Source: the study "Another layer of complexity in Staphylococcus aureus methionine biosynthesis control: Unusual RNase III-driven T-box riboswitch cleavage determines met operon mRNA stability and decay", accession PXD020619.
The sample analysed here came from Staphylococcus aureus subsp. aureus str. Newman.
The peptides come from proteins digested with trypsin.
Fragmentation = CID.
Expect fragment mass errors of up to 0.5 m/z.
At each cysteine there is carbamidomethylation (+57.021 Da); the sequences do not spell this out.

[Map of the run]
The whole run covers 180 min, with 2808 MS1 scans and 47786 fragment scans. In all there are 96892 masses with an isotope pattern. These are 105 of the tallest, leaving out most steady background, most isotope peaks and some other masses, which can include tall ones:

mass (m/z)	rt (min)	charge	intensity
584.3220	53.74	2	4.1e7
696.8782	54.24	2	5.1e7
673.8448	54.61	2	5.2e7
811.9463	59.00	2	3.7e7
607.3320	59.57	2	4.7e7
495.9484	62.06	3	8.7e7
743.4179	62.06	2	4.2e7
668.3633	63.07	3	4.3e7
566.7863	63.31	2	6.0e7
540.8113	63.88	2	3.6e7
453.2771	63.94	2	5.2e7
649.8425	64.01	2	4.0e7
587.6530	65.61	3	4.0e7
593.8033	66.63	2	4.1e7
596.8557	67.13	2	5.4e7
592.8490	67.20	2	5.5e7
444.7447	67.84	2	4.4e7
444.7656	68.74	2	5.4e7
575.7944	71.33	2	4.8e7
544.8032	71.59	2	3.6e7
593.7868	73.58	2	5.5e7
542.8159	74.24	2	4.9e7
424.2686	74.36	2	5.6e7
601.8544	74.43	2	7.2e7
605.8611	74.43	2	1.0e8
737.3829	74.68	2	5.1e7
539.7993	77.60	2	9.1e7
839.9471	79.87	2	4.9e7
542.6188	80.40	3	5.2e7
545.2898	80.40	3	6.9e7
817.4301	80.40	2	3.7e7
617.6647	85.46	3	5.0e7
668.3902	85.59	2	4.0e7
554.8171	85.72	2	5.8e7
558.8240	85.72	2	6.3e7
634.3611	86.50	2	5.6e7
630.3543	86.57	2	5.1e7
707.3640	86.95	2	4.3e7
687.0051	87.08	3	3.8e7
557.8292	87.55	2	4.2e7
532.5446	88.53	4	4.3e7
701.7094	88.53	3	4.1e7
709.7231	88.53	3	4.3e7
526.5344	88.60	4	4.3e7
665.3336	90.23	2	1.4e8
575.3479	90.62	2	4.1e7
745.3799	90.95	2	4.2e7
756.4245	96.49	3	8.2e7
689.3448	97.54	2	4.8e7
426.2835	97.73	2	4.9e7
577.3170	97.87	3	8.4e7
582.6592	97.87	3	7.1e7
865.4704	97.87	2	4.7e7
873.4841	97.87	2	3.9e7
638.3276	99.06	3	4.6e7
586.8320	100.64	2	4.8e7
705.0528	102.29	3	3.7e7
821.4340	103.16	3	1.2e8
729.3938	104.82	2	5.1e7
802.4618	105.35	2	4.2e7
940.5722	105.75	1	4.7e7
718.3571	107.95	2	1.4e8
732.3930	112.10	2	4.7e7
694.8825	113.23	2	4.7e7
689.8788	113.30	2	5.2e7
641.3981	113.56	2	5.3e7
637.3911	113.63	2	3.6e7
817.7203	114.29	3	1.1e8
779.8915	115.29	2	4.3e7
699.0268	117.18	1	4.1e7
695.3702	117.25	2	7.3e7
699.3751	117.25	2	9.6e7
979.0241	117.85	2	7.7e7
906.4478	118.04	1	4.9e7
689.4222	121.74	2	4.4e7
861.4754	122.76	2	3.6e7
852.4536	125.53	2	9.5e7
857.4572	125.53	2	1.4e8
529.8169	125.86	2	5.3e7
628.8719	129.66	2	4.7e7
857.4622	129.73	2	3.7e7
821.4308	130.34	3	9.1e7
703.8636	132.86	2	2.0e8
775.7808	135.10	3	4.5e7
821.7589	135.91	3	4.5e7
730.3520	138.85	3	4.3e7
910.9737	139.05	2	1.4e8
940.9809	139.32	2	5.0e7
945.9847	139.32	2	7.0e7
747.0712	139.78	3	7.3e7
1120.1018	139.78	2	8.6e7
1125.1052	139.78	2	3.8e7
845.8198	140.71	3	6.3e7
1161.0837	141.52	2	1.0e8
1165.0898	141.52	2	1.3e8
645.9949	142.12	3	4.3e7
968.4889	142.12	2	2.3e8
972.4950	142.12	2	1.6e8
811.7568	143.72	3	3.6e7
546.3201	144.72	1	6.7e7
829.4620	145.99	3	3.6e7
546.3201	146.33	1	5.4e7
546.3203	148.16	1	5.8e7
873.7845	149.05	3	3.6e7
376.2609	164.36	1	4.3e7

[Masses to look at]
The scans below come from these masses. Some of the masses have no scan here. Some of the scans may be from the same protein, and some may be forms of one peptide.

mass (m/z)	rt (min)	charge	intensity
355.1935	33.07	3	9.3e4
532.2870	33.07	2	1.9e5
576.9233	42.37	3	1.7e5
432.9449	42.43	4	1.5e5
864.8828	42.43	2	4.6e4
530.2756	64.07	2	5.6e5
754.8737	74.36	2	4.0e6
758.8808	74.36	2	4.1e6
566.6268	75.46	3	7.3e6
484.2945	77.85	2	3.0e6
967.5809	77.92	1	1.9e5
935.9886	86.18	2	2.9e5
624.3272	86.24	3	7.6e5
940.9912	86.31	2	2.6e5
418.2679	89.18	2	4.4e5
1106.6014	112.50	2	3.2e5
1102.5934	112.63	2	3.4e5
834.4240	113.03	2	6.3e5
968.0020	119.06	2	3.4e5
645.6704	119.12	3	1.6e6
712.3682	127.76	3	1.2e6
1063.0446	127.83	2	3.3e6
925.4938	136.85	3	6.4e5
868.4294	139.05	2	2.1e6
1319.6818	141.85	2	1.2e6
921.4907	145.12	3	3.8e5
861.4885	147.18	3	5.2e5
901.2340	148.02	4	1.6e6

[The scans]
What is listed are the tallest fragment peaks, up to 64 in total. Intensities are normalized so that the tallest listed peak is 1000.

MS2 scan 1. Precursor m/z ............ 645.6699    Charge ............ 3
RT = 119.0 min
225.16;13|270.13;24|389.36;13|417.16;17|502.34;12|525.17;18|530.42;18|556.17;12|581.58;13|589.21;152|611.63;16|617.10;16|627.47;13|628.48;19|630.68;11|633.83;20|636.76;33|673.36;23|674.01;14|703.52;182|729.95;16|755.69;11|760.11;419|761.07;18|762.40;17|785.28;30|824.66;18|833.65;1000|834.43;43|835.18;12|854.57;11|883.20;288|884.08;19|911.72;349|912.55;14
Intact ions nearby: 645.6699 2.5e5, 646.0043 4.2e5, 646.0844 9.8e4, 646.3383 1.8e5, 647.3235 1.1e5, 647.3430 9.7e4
Fragment ions:
- b3, 270.13
- y15^3, 589.21
- y11-H2O^2, 636.76
- y12^2, 703.52
- y13^2, 760.11
- y14^2, 833.65
- y15^2, 883.20
- y16^2, 911.72
Best candidate: LGVFLDELGLTDEEKEK (0.99)
Protein: Amidohydrolase family protein (NWMN_2479, A0A0H3KJ04)

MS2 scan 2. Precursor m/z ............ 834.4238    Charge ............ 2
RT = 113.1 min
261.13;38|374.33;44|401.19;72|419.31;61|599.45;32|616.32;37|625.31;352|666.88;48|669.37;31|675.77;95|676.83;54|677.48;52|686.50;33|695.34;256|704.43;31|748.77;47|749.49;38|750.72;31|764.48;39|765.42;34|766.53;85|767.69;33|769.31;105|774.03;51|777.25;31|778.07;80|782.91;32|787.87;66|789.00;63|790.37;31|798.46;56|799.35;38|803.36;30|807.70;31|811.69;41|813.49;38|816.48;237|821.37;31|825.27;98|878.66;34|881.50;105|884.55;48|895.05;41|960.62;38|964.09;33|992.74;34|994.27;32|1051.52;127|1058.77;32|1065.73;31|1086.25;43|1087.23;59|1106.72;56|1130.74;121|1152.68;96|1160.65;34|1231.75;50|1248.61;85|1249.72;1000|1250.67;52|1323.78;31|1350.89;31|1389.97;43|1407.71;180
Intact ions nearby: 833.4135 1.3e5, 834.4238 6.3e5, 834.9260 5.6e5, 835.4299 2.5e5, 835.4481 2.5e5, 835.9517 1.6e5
Fragment ions:
- b2, 261.13
- b4, 419.31
- b6-H2O, 599.45
- y11^2, 625.31
- y12^2, 675.77
- y13-H2O^2, 695.34
- y13^2, 704.43
- y6-NH3, 749.49
- y6, 766.53
- y6+i, 767.69
- y14^2, 778.07
- prec-H2O^2, 825.27
- y7, 881.50
- b9-H2O, 884.55
- y9, 1051.52
- y10, 1152.68
- b11-H2O, 1160.65
- y11-H2O, 1231.75
- y11, 1249.72
- y11+i, 1250.67
- b12-H2O, 1323.78
- y12, 1350.89
- y13, 1407.71
Best candidate: LFGTPTGLDFEYTAK(+8) (0.99)
Protein: 2-succinyl-5-enolpyruvyl-6-hydroxy-3-cyclohexene-1-carboxylate synthase (menD, A6QFQ3)

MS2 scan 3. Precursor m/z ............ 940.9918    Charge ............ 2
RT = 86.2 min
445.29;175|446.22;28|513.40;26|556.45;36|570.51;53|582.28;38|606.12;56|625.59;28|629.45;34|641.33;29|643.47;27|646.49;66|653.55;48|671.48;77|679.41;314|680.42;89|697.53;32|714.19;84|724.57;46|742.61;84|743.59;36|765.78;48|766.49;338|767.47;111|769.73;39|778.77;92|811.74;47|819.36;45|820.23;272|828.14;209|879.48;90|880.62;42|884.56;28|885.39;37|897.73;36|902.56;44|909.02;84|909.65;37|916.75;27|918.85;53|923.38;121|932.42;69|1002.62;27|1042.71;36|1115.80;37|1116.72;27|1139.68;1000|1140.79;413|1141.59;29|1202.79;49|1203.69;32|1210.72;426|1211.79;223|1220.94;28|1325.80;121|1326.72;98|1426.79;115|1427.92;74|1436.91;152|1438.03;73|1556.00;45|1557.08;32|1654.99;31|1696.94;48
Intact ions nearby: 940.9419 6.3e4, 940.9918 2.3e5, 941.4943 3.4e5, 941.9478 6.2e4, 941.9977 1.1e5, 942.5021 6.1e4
Fragment ions:
- y3, 445.29
- y3+i, 446.22
- b5, 556.45
- y9^2, 570.51
- y4, 582.28
- y10^2, 606.12
- a6, 643.47
- b6-H2O, 653.55
- b6, 671.48
- y5, 679.41
- y5+i, 680.42
- y12^2, 714.19
- b7-H2O, 724.57
- b7, 742.61
- b7+i, 743.59
- y6, 766.49
- y6+i, 767.47
- y13^2, 778.77
- y14^2, 828.14
- y7, 879.48
- y7+i, 880.62
- y15^2, 884.56
- b9, 1002.62
- y8, 1042.71
- b10, 1115.80
- b10+i, 1116.72
- y9, 1139.68
- y9+i, 1140.79
- b11, 1202.79
- b11+i, 1203.69
- y10, 1210.72
- y10+i, 1211.79
- y11, 1325.80
- y11+i, 1326.72
- y12, 1426.79
- y12+i, 1427.92
- b13, 1436.91
- b13+i, 1438.03
- y14, 1654.99
- b15, 1696.94
Best candidate: LLVETDAPYLSPHPYR(+10) (0.99)
Protein: TatD related DNase (NWMN_0454, A0A0H3KEI4)

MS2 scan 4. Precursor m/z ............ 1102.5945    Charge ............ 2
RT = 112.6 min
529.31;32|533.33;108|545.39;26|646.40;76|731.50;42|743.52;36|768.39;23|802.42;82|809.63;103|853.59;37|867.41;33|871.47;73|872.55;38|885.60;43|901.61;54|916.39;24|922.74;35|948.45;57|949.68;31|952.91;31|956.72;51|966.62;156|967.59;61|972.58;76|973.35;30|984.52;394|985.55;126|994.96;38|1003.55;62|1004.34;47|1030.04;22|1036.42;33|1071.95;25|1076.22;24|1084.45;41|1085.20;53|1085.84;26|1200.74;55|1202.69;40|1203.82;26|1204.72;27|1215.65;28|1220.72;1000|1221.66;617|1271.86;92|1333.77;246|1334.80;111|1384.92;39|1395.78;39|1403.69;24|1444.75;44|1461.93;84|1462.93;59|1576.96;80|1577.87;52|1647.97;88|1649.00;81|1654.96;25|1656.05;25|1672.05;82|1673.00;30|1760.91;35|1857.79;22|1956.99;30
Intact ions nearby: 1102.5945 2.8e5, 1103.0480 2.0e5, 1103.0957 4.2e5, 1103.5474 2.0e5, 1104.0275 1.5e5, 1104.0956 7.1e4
Fragment ions:
- a6, 529.31
- y5, 533.33
- y6, 646.40
- y13^2, 731.50
- b8, 743.52
- y7, 809.63
- b9-H2O, 853.59
- b9, 871.47
- b9+i, 872.55
- y8, 922.74
- b10-H2O, 966.62
- b10, 984.52
- b10+i, 985.55
- y19^2, 1003.55
- y11-H2O, 1202.69
- y11, 1220.72
- y11+i, 1221.66
- y12, 1333.77
- y12+i, 1334.80
- b14, 1395.78
- y13-NH3, 1444.75
- y13, 1461.93
- y13+i, 1462.93
- y14, 1576.96
- y14+i, 1577.87
- y15, 1647.97
- y15+i, 1649.00
- b16-NH3, 1654.96
- b16-NH3+i, 1656.05
- b16, 1672.05
- b16+i, 1673.00
- y16, 1760.91
- b19, 1956.99
Best candidate: VVTSGLADQLPSNLYIGEVTK (0.99)
Protein: Cell shape-determining protein MreC (mreC, A0A0H3KD55)

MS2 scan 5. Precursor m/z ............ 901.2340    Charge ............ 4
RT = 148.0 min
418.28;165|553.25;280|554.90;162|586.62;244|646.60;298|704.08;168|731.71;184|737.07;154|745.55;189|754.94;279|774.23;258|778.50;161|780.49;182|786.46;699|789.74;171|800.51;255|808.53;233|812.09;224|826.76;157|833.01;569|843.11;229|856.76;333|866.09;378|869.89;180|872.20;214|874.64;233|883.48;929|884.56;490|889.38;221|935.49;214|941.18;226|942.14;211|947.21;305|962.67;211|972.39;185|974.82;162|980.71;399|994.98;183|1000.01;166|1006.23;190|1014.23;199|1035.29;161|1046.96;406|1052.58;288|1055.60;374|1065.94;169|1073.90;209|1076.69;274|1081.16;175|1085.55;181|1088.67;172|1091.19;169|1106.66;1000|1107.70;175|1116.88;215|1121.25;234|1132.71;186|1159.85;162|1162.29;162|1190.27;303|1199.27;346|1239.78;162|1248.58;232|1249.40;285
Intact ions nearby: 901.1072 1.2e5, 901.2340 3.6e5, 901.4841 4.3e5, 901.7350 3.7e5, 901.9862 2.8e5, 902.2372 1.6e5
Fragment ions:
- y7, 745.55
- y18^2, 947.21
- b18^2, 1006.23
- b19^2, 1055.60
- y10-H2O, 1088.67
- y10, 1106.66
- y10+i, 1107.70
- b22-H2O^2, 1190.27
- b22^2, 1199.27
- b23^2, 1248.58
Best candidate: LNVTAVYTIEQVK(+8)EITEAVTEGVPTYVSVFAGR(+10) (0.45); else anything else (0.55)
Protein: Transaldolase (NWMN_1672, A0A0H3K955), if the peptide is right

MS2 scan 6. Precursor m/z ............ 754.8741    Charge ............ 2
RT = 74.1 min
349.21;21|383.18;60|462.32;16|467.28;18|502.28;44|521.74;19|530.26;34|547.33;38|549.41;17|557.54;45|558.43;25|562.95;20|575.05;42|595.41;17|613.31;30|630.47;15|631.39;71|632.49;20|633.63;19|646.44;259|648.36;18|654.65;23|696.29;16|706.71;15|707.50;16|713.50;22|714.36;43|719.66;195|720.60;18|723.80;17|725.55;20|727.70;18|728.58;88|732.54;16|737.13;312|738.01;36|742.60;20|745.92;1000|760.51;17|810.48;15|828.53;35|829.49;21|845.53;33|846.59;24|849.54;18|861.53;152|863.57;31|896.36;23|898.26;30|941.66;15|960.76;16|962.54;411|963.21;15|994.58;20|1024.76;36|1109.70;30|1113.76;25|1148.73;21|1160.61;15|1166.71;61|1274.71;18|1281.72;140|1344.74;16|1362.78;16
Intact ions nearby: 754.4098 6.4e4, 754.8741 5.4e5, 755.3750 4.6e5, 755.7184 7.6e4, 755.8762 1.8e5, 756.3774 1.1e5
Fragment ions:
- y3, 349.21
- b4-NH3, 383.18
- y4, 462.32
- b5-NH3, 530.26
- b5, 547.33
- y5, 549.41
- b6-NH3, 631.39
- b6-NH3+i, 632.49
- y6, 646.44
- y7-H2O, 742.60
- prec-H2O^2, 745.92
- b8-H2O, 845.53
- y8, 861.53
- b8, 863.57
- y9, 962.54
- y10, 1109.70
- y11-H2O, 1148.73
- b11, 1160.61
- y11, 1166.71
- y12, 1281.72
Best candidate: QVDGFTTNPSLMAK (0.99)
Protein: Transaldolase (NWMN_1672, A0A0H3K955)

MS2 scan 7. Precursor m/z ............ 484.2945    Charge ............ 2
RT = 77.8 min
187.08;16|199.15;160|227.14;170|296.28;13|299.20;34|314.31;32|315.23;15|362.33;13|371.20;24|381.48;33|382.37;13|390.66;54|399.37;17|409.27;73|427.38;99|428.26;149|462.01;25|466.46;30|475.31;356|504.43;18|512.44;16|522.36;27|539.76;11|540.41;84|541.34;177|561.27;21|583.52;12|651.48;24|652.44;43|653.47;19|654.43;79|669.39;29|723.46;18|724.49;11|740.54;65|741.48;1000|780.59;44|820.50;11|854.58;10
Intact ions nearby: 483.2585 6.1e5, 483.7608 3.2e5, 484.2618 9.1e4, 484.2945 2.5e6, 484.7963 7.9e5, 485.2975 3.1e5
Fragment ions:
- y2, 314.31
- y3-H2O, 409.27
- y3, 427.38
- b5, 428.26
- prec-H2O^2, 475.31
- y4-H2O, 522.36
- y4, 540.41
- b6, 541.34
- b7, 654.43
- y6, 740.54
- y7-NH3, 780.59
Best candidate: GIGSLLLER(+10) (0.99)
Protein: GNAT family N-acetyltransferase (G0Z46_13380, A0A6G4QII3)

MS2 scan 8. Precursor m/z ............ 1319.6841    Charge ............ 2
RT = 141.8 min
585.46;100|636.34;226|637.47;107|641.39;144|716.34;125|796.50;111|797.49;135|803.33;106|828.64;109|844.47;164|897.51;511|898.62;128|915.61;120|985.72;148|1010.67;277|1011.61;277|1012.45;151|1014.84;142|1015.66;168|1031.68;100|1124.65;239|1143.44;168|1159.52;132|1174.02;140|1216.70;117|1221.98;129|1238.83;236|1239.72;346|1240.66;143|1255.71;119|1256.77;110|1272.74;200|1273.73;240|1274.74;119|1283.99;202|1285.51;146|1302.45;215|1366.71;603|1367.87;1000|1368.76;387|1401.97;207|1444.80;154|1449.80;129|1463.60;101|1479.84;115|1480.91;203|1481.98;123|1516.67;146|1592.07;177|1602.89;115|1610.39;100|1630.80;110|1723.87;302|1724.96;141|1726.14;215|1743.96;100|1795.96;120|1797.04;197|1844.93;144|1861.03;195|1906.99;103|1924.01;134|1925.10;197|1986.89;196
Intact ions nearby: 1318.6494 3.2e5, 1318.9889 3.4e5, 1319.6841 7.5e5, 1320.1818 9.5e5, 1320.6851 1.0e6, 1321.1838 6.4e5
Fragment ions:
- b5-H2O, 585.46
- y6, 636.34
- y6+i, 637.47
- b6, 716.34
- y7, 796.50
- b7, 844.47
- y8, 897.51
- b8, 915.61
- y9, 1010.67
- b10, 1159.52
- y11, 1238.83
- b11-NH3, 1255.71
- b11-NH3+i, 1256.77
- b11, 1272.74
- y13, 1366.71
- y14, 1479.84
- y16, 1723.87
Best candidate: ELFNVIQADEIGADIITCPADVVK(+8) (0.90)
Protein: Transaldolase (NWMN_1672, A0A0H3K955)

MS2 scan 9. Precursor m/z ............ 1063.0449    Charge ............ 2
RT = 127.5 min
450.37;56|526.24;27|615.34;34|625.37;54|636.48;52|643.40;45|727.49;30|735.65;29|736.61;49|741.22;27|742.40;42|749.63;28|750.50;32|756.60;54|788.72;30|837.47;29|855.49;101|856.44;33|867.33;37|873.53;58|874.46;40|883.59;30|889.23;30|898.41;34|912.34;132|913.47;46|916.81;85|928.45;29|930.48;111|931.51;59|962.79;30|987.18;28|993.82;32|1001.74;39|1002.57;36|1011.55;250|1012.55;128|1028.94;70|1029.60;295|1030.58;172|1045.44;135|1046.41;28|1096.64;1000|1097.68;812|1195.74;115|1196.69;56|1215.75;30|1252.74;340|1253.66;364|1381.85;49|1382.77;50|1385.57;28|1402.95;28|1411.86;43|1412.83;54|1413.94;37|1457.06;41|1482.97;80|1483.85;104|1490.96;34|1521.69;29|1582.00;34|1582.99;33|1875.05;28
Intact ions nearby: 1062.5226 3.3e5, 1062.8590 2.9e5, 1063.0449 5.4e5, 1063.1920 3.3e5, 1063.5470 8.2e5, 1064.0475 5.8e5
Fragment ions:
- y4, 450.37
- b5-H2O, 526.24
- a6, 615.34
- b6-H2O, 625.37
- y6, 636.48
- b6, 643.40
- b8-H2O, 855.49
- b8, 873.53
- b8+i, 874.46
- b9, 930.48
- b9+i, 931.51
- b10-H2O, 1011.55
- b10-H2O+i, 1012.55
- b10, 1029.60
- b10+i, 1030.58
- y10, 1096.64
- y10+i, 1097.68
- y11, 1195.74
- y11+i, 1196.69
- y12, 1252.74
- y13, 1381.85
- y13+i, 1382.77
- y14, 1482.97
- y15, 1582.00
- y15+i, 1582.99
Best candidate: EITEAVTEGVPTYVSVFAGR (0.99)
Protein: Transaldolase (NWMN_1672, A0A0H3K955)

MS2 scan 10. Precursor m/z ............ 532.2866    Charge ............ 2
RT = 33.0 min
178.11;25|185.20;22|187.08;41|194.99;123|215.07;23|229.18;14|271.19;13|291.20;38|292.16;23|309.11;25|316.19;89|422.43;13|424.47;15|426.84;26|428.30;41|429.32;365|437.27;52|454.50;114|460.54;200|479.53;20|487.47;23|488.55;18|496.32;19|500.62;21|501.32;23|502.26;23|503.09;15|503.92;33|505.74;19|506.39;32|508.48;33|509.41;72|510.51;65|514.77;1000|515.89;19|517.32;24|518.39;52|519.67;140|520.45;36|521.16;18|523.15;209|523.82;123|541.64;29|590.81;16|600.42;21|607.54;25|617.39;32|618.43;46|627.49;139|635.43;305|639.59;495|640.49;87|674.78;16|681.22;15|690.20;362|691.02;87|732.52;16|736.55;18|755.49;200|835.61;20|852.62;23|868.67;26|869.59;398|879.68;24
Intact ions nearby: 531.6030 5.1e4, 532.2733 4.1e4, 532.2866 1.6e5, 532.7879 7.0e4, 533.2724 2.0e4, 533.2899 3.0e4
Fragment ions:
- y1, 185.20
- b2, 194.99
- b3-H2O, 291.20
- b3, 309.11
- y3, 429.32
- b4, 437.27
- y8^2, 503.92
- b5-H2O, 518.39
- prec-H2O^2, 523.15
- b6-H2O, 617.39
- b6-NH3, 618.43
- y5, 627.49
- b6, 635.43
- y6, 755.49
- y7-NH3, 852.62
- y7, 869.59
Best candidate: GHNQVVPFR(+10) (0.99)
Protein: Lipoteichoic acid synthase (ltaS, Q99VQ4)

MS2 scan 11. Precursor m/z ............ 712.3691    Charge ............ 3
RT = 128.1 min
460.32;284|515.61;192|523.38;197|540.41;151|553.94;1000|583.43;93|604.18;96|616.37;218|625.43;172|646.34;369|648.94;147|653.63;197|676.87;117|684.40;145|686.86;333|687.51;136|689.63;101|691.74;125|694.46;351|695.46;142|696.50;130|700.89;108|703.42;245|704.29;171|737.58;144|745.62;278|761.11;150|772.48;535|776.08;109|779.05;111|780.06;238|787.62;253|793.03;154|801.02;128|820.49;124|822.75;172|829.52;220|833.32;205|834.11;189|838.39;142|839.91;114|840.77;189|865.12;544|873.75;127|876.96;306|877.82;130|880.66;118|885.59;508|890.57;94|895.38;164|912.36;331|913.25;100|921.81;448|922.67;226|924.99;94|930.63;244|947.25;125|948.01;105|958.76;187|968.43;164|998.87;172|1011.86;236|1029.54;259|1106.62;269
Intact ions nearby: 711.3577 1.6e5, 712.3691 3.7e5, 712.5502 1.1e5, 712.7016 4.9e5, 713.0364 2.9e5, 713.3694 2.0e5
Compared with scan 9, the neutral mass is about 10.01 Da heavier. Shared peaks include that scan's b10. Moved by the same mass: that scan's y4 to 460.32, y6 to 646.34, y10 to 1106.62.
Fragment ions:
- y4, 460.32
- y10^2, 553.94
- y6, 646.34
- b13-H2O^2, 686.86
- b16^2, 838.39
- y8-H2O, 890.57
- b17^2, 912.36
- y18^2, 947.25
- b10, 1029.54
- y10, 1106.62
Best candidate: EITEAVTEGVPTYVSVFAGR(+10) (0.80); else anything else (0.20)
Protein: Transaldolase (NWMN_1672, A0A0H3K955), if the peptide is right

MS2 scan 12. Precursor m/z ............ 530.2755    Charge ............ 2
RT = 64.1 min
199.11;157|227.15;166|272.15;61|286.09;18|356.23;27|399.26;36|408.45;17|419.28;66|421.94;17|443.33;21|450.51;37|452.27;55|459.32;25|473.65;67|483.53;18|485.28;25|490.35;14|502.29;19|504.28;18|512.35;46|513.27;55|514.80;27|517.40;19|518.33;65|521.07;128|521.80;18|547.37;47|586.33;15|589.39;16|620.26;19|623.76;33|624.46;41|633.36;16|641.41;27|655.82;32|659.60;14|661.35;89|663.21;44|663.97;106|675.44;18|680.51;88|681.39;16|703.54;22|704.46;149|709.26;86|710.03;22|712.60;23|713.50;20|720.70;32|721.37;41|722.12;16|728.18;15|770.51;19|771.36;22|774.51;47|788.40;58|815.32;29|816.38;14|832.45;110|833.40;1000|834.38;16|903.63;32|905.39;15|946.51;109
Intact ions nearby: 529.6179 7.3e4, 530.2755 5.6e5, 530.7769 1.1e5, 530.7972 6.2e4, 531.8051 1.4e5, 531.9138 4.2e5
Fragment ions:
- a2, 199.11
- b2, 227.15
- a4, 443.33
- prec-H2O^2, 521.07
- y6, 704.46
- y7-H2O, 815.32
- y7, 833.40
- y8, 946.51
Best candidate: ILEDDTFAK(+8) (0.99)
Protein: Thymidylate synthase (thyA, A6QGX8)

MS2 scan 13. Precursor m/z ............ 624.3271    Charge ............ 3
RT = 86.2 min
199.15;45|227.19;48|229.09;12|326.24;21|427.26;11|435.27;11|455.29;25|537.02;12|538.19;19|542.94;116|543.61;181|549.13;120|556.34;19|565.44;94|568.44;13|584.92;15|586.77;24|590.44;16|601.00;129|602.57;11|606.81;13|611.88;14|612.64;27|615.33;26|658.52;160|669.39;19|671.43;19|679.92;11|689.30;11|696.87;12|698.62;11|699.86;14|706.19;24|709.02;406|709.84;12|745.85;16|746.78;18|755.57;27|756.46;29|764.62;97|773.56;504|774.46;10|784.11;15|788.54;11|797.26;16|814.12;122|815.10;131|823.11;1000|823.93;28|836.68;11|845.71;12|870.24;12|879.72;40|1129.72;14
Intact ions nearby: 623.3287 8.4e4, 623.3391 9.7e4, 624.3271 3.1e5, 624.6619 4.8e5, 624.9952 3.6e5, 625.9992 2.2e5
Relative to scan 3, this peptide measures about 10.01 Da lighter. Moved by the same mass, divided by the ion's charge: scan 3's y6 to 756.46, y9^2 to 565.44, y10^2 to 601.00, y12^2 to 709.02, y13^2 to 773.56.
Fragment ions:
- a2, 199.15
- b2, 227.19
- b3, 326.24
- b4, 455.29
- y14^3 or b10-H2O^2, 549.13
- y9^2, 565.44
- y15^3, 586.77
- y10^2, 601.00
- y11^2, 658.52
- y12^2, 709.02
- y6, 756.46
- y13-H2O^2, 764.62
- y13^2, 773.56
- y14-H2O^2, 814.12
- y14^2, 823.11
- y15^2, 879.72
Best candidate: LLVETDAPYLSPHPYR (0.99)
Protein: TatD related DNase (NWMN_0454, A0A0H3KEI4)

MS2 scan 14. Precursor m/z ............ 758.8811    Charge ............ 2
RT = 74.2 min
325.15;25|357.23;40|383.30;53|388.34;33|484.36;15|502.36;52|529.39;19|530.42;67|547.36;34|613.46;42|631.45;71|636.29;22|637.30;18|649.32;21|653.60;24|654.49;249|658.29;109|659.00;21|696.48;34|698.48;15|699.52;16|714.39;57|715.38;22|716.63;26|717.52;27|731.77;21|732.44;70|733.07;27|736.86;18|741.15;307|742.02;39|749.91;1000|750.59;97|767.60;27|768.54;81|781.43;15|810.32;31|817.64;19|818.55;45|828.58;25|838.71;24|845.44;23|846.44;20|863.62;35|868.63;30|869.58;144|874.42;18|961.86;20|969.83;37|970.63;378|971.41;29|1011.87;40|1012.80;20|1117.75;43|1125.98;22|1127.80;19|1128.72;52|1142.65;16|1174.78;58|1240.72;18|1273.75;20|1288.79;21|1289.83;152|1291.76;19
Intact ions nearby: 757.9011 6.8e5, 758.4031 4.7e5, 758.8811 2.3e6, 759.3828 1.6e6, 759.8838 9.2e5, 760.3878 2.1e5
Against scan 6, this peptide measures about 8.01 Da heavier. Recurring here: scan 6's b5 and b8. Shifted by that mass: that scan's y3 to 357.23, y6 to 654.49, y8 to 869.58, y9 to 970.63, y10 to 1117.75.
Fragment ions:
- b3-H2O, 325.15
- y3, 357.23
- b4-NH3, 383.30
- b5-NH3, 530.42
- b5, 547.36
- b6-NH3, 631.45
- y6, 654.49
- b7-NH3, 732.44
- prec-H2O^2, 749.91
- y7, 768.54
- b8-H2O, 845.44
- b8, 863.62
- y8, 869.58
- y9, 970.63
- y10, 1117.75
- y11, 1174.78
- y12, 1289.83
- b12, 1291.76
Best candidate: QVDGFTTNPSLMAK(+8) (0.99)
Protein: Transaldolase (NWMN_1672, A0A0H3K955)

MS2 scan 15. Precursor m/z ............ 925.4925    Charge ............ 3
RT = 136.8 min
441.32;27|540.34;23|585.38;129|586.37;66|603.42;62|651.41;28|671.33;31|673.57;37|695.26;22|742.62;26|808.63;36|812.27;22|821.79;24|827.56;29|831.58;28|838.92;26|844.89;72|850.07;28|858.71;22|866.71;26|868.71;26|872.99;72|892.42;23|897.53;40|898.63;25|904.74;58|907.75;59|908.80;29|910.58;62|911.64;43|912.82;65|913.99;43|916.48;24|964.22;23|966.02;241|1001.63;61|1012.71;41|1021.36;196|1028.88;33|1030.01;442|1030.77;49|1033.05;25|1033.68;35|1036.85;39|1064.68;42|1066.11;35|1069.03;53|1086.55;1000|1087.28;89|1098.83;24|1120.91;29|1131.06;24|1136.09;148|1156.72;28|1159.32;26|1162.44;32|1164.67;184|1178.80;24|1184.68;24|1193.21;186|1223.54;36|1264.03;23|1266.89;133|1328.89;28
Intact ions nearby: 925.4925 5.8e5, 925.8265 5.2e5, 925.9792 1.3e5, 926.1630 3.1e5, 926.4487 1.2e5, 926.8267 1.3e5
Fragment ions:
- b5-H2O, 585.38
- b5-H2O+i, 586.37
- b5, 603.42
- y15^2, 808.63
- y18^2, 966.02
- b9-H2O, 1012.71
- y19-H2O^2, 1021.36
- y19^2, 1030.01
- y9, 1033.68
- y21^2, 1136.09
- b22^2 or y22^2, 1193.21
- y23^2, 1266.89
Best candidate: ELFNVIQADEIGADIITCPADVVK(+8)K(+8) (0.90)
Protein: Transaldolase (NWMN_1672, A0A0H3K955)

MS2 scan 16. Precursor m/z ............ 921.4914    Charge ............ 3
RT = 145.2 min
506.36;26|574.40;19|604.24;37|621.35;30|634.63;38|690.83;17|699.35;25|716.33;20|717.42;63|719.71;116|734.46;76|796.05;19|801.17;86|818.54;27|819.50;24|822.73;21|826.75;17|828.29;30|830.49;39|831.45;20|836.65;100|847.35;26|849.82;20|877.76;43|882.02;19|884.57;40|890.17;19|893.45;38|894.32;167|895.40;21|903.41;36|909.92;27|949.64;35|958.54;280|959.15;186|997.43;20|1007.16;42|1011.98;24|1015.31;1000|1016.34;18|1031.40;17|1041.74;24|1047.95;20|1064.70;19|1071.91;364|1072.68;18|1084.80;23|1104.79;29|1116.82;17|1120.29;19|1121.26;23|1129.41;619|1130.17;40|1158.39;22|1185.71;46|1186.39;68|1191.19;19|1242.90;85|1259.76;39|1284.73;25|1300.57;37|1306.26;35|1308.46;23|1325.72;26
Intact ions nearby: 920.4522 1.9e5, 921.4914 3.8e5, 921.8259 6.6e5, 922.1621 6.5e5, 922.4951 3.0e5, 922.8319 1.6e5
Fragment ions:
- b4, 506.36
- b5-NH3, 604.24
- b5, 621.35
- y13^2, 719.71
- b6, 734.46
- y14^2, 801.17
- b7-NH3, 830.49
- b7-NH3+i, 831.45
- y15^2, 836.65
- b7, 847.35
- y8, 884.57
- y16^2, 894.32
- y17^2 or b8-H2O, 958.54
- y18^2, 1015.31
- y19^2, 1071.91
- y20^2, 1129.41
- y21^2, 1185.71
- y22^2, 1242.90
- b11, 1325.72
Best candidate: YDNLDIIEDAYGINLRPLLTLAEK (0.99)
Protein: Fructose-1,6-bisphosphatase class 3 (fbp, A6QK04)

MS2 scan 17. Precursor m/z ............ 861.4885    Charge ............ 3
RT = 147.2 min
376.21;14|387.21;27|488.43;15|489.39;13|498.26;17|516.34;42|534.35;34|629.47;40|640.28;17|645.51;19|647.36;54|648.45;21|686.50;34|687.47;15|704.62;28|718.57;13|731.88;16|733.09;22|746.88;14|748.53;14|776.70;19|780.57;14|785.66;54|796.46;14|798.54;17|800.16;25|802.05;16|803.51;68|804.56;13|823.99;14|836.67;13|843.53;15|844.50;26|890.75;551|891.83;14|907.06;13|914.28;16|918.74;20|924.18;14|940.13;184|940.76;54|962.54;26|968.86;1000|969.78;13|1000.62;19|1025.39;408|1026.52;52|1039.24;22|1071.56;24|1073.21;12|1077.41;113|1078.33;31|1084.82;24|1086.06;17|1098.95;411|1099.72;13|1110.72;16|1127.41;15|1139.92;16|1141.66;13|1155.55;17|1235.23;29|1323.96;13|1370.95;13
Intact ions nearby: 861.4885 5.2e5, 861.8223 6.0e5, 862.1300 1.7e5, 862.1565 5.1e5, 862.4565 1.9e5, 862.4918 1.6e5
Fragment ions:
- b4, 387.21
- b5-H2O, 516.34
- b5, 534.35
- b6, 647.36
- b6+i, 648.45
- b7-H2O, 686.50
- b7-H2O+i, 687.47
- y16^2 or b17^2, 890.75
- y17^2, 940.13
- y18^2, 968.86
- y19^2, 1025.39
- y20^2, 1098.95
Best candidate: SADIFLGVPFNIASYALLTHLIAK(+8) (0.90)
Protein: Thymidylate synthase (thyA, A6QGX8)

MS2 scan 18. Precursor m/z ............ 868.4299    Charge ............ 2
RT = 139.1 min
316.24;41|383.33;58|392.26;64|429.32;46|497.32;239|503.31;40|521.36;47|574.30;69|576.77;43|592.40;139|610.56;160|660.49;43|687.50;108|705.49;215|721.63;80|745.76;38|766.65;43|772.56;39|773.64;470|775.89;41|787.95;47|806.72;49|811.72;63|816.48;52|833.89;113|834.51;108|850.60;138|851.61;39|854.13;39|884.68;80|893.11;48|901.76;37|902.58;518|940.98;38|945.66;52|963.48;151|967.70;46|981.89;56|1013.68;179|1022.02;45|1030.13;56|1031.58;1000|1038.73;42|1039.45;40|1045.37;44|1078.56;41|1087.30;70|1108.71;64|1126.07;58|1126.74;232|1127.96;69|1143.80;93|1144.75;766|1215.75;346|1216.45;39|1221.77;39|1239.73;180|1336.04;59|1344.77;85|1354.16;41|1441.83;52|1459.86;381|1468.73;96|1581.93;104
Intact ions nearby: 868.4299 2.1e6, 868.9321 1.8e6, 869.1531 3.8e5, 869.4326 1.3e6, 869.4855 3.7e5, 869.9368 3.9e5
Fragment ions:
- y3, 383.33
- b3, 392.26
- y4, 497.32
- b4-H2O, 503.31
- b4, 521.36
- b5-H2O, 574.30
- b5, 592.40
- y5, 610.56
- b6-H2O, 687.50
- b6, 705.49
- y6, 773.64
- b7-H2O, 816.48
- b7, 834.51
- y7-H2O, 884.68
- y7, 902.58
- b8-H2O, 945.66
- b8, 963.48
- y8-H2O, 1013.68
- y8, 1031.58
- b9-H2O, 1108.71
- y9-H2O or b9, 1126.74
- y9, 1144.75
- y10, 1215.75
- b10-H2O, 1221.77
- b10, 1239.73
- y11, 1344.77
- y12-H2O, 1441.83
- y12, 1459.86
- b12, 1468.73
- b13, 1581.93
Best candidate: YLDEALEEYINDLK(+8) (0.99)
Protein: Lipoteichoic acid synthase (ltaS, Q99VQ4)

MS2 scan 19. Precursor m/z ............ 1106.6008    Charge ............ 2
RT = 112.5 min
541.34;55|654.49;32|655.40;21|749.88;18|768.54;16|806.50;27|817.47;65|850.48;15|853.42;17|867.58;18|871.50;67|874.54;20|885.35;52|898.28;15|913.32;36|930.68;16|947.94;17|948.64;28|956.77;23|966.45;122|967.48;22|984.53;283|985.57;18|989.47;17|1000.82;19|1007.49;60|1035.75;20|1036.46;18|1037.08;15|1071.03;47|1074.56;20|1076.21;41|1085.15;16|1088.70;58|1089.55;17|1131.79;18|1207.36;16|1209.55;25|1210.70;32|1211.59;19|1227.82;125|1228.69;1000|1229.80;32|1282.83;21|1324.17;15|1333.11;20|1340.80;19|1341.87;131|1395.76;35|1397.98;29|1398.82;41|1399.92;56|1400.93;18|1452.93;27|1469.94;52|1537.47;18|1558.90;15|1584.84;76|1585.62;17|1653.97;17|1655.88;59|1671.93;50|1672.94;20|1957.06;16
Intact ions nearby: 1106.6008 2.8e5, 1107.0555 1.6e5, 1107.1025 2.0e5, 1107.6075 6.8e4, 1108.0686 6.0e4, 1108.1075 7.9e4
Relative to scan 4, this peptide measures about 8.01 Da heavier. Shared peaks include that scan's b9, b10, b14, b16 and b19. Moved by the same mass: that scan's y5 to 541.34, y6 to 654.49, y7 to 817.47, y11 to 1228.69, y12 to 1341.87.
Fragment ions:
- y5, 541.34
- y6, 654.49
- y7, 817.47
- b9-H2O, 853.42
- b9, 871.50
- b10-H2O, 966.45
- b10, 984.53
- b10+i, 985.57
- y19^2, 1007.49
- y11-H2O, 1210.70
- y11, 1228.69
- y11+i, 1229.80
- b13, 1282.83
- y12, 1341.87
- b14, 1395.76
- y13-NH3, 1452.93
- y13, 1469.94
- y14, 1584.84
- y15, 1655.88
- b16, 1671.93
- b16+i, 1672.94
- b19, 1957.06
Best candidate: VVTSGLADQLPSNLYIGEVTK(+8) (0.99)
Protein: Cell shape-determining protein MreC (mreC, A0A0H3KD55)

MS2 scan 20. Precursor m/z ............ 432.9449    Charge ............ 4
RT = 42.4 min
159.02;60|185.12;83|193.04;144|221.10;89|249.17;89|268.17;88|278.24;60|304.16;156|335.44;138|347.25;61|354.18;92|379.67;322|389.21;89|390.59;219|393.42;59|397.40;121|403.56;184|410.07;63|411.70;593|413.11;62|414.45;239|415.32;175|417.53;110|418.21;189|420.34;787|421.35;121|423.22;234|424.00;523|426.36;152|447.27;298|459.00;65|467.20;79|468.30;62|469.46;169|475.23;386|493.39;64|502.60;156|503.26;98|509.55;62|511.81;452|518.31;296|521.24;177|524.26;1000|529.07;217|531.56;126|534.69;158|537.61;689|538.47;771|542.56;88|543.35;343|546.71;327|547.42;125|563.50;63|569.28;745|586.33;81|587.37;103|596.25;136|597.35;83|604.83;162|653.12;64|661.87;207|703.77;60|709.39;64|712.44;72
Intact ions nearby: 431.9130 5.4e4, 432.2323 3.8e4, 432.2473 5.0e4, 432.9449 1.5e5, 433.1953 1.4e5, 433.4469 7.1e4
Fragment ions:
- b2, 159.02
- a3, 278.24
- y2, 304.16
- y5^2, 347.25
- b7^2, 354.18
- b4-H2O, 389.21
- y7^2, 447.27
- b9^2, 475.23
- y8^2, 511.81
- b5, 521.24
- y13^3, 524.26
- y14^3, 543.35
- y9^2, 569.28
- b11^2, 587.37
- y10^2, 604.83
- y11^2, 661.87
- y12^2, 712.44
Best candidate: TGFTNADELSHHDER (0.99)
Protein: Amidohydrolase family protein (NWMN_2479, A0A0H3KJ04)

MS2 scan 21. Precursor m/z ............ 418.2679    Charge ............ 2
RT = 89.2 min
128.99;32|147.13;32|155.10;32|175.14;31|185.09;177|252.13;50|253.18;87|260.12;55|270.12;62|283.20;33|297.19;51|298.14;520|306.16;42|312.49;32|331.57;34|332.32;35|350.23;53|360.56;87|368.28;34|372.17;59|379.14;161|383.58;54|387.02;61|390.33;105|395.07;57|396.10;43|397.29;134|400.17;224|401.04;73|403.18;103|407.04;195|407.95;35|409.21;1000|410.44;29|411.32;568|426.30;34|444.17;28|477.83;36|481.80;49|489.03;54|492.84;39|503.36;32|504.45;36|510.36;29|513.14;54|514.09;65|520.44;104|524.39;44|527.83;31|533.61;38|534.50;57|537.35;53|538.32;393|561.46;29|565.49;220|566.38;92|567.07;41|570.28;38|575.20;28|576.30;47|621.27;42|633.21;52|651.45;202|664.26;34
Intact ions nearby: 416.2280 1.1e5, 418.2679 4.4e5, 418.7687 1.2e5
Fragment ions:
- y1, 155.10
- b2, 185.09
- b3, 298.14
- prec-H2O^2, 409.21
- y4, 538.32
- y5, 651.45
Best candidate: IALHFVK(+8) (0.85); else anything else (0.15)
Protein: 2-oxoglutarate/malate translocator (NWMN_2592, A0A0H3KFF5)

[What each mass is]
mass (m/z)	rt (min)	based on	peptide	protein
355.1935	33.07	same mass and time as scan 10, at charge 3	GHNQVVPFR(+10)	ltaS
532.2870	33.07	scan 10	GHNQVVPFR(+10)	ltaS
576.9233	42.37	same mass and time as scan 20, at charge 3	TGFTNADELSHHDER	Amidohydrolase family protein (A0A0H3KJ04)
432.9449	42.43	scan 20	TGFTNADELSHHDER	Amidohydrolase family protein (A0A0H3KJ04)
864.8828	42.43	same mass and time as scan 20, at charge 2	TGFTNADELSHHDER	Amidohydrolase family protein (A0A0H3KJ04)
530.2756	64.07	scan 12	ILEDDTFAK(+8)	thyA
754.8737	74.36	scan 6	QVDGFTTNPSLMAK	Transaldolase (A0A0H3K955)
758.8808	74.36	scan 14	QVDGFTTNPSLMAK(+8)	Transaldolase (A0A0H3K955)
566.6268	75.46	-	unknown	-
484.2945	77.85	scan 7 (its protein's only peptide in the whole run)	GIGSLLLER(+10)	GNAT family N-acetyltransferase (A0A6G4QII3) (rests on one peptide)
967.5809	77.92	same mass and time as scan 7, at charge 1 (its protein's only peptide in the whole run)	GIGSLLLER(+10)	GNAT family N-acetyltransferase (A0A6G4QII3) (rests on one peptide)
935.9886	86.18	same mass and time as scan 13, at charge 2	LLVETDAPYLSPHPYR	TatD related DNase (A0A0H3KEI4)
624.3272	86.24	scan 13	LLVETDAPYLSPHPYR	TatD related DNase (A0A0H3KEI4)
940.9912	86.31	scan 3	LLVETDAPYLSPHPYR(+10)	TatD related DNase (A0A0H3KEI4)
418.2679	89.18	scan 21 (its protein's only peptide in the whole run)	IALHFVK(+8)	2-oxoglutarate/malate translocator (A0A0H3KFF5) (rests on one peptide)
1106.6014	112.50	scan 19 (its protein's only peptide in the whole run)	VVTSGLADQLPSNLYIGEVTK(+8)	mreC (rests on one peptide)
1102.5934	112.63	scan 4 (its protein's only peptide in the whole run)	VVTSGLADQLPSNLYIGEVTK	mreC (rests on one peptide)
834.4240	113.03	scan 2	LFGTPTGLDFEYTAK(+8)	menD
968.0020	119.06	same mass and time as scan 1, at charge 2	LGVFLDELGLTDEEKEK	Amidohydrolase family protein (A0A0H3KJ04)
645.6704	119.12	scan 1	LGVFLDELGLTDEEKEK	Amidohydrolase family protein (A0A0H3KJ04)
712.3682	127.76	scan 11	EITEAVTEGVPTYVSVFAGR(+10) (uncertain)	Transaldolase (A0A0H3K955), if the peptide is right
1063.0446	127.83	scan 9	EITEAVTEGVPTYVSVFAGR	Transaldolase (A0A0H3K955)
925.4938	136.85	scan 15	ELFNVIQADEIGADIITCPADVVK(+8)K(+8)	Transaldolase (A0A0H3K955)
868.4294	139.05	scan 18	YLDEALEEYINDLK(+8)	ltaS
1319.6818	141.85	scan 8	ELFNVIQADEIGADIITCPADVVK(+8)	Transaldolase (A0A0H3K955)
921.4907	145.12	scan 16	YDNLDIIEDAYGINLRPLLTLAEK	fbp
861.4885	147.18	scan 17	SADIFLGVPFNIASYALLTHLIAK(+8)	thyA
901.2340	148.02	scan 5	LNVTAVYTIEQVK(+8)EITEAVTEGVPTYVSVFAGR(+10) (only a guess)	Transaldolase (A0A0H3K955), if the peptide is right

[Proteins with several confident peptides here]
- Scans 1 and 20: 2 peptides of Amidohydrolase family protein (NWMN_2479, A0A0H3KJ04). These scans cover residues 43-57 and 304-320 of its 336 residues.
- Scans 6, 8, 9, 14 and 15: 4 peptides of Transaldolase (NWMN_1672, A0A0H3K955). These scans cover residues 26-39, 128-147 and 181-205 of its 237 residues. Scans 5 and 11 may belong here too.
- Scans 10 and 18: 2 peptides of Lipoteichoic acid synthase (ltaS, Q99VQ4). These scans cover residues 447-460 and 555-563 of its 646 residues.
- Scans 12 and 17: 2 peptides of Thymidylate synthase (thyA, A6QGX8). These scans cover residues 132-140 and 222-245 of its 318 residues.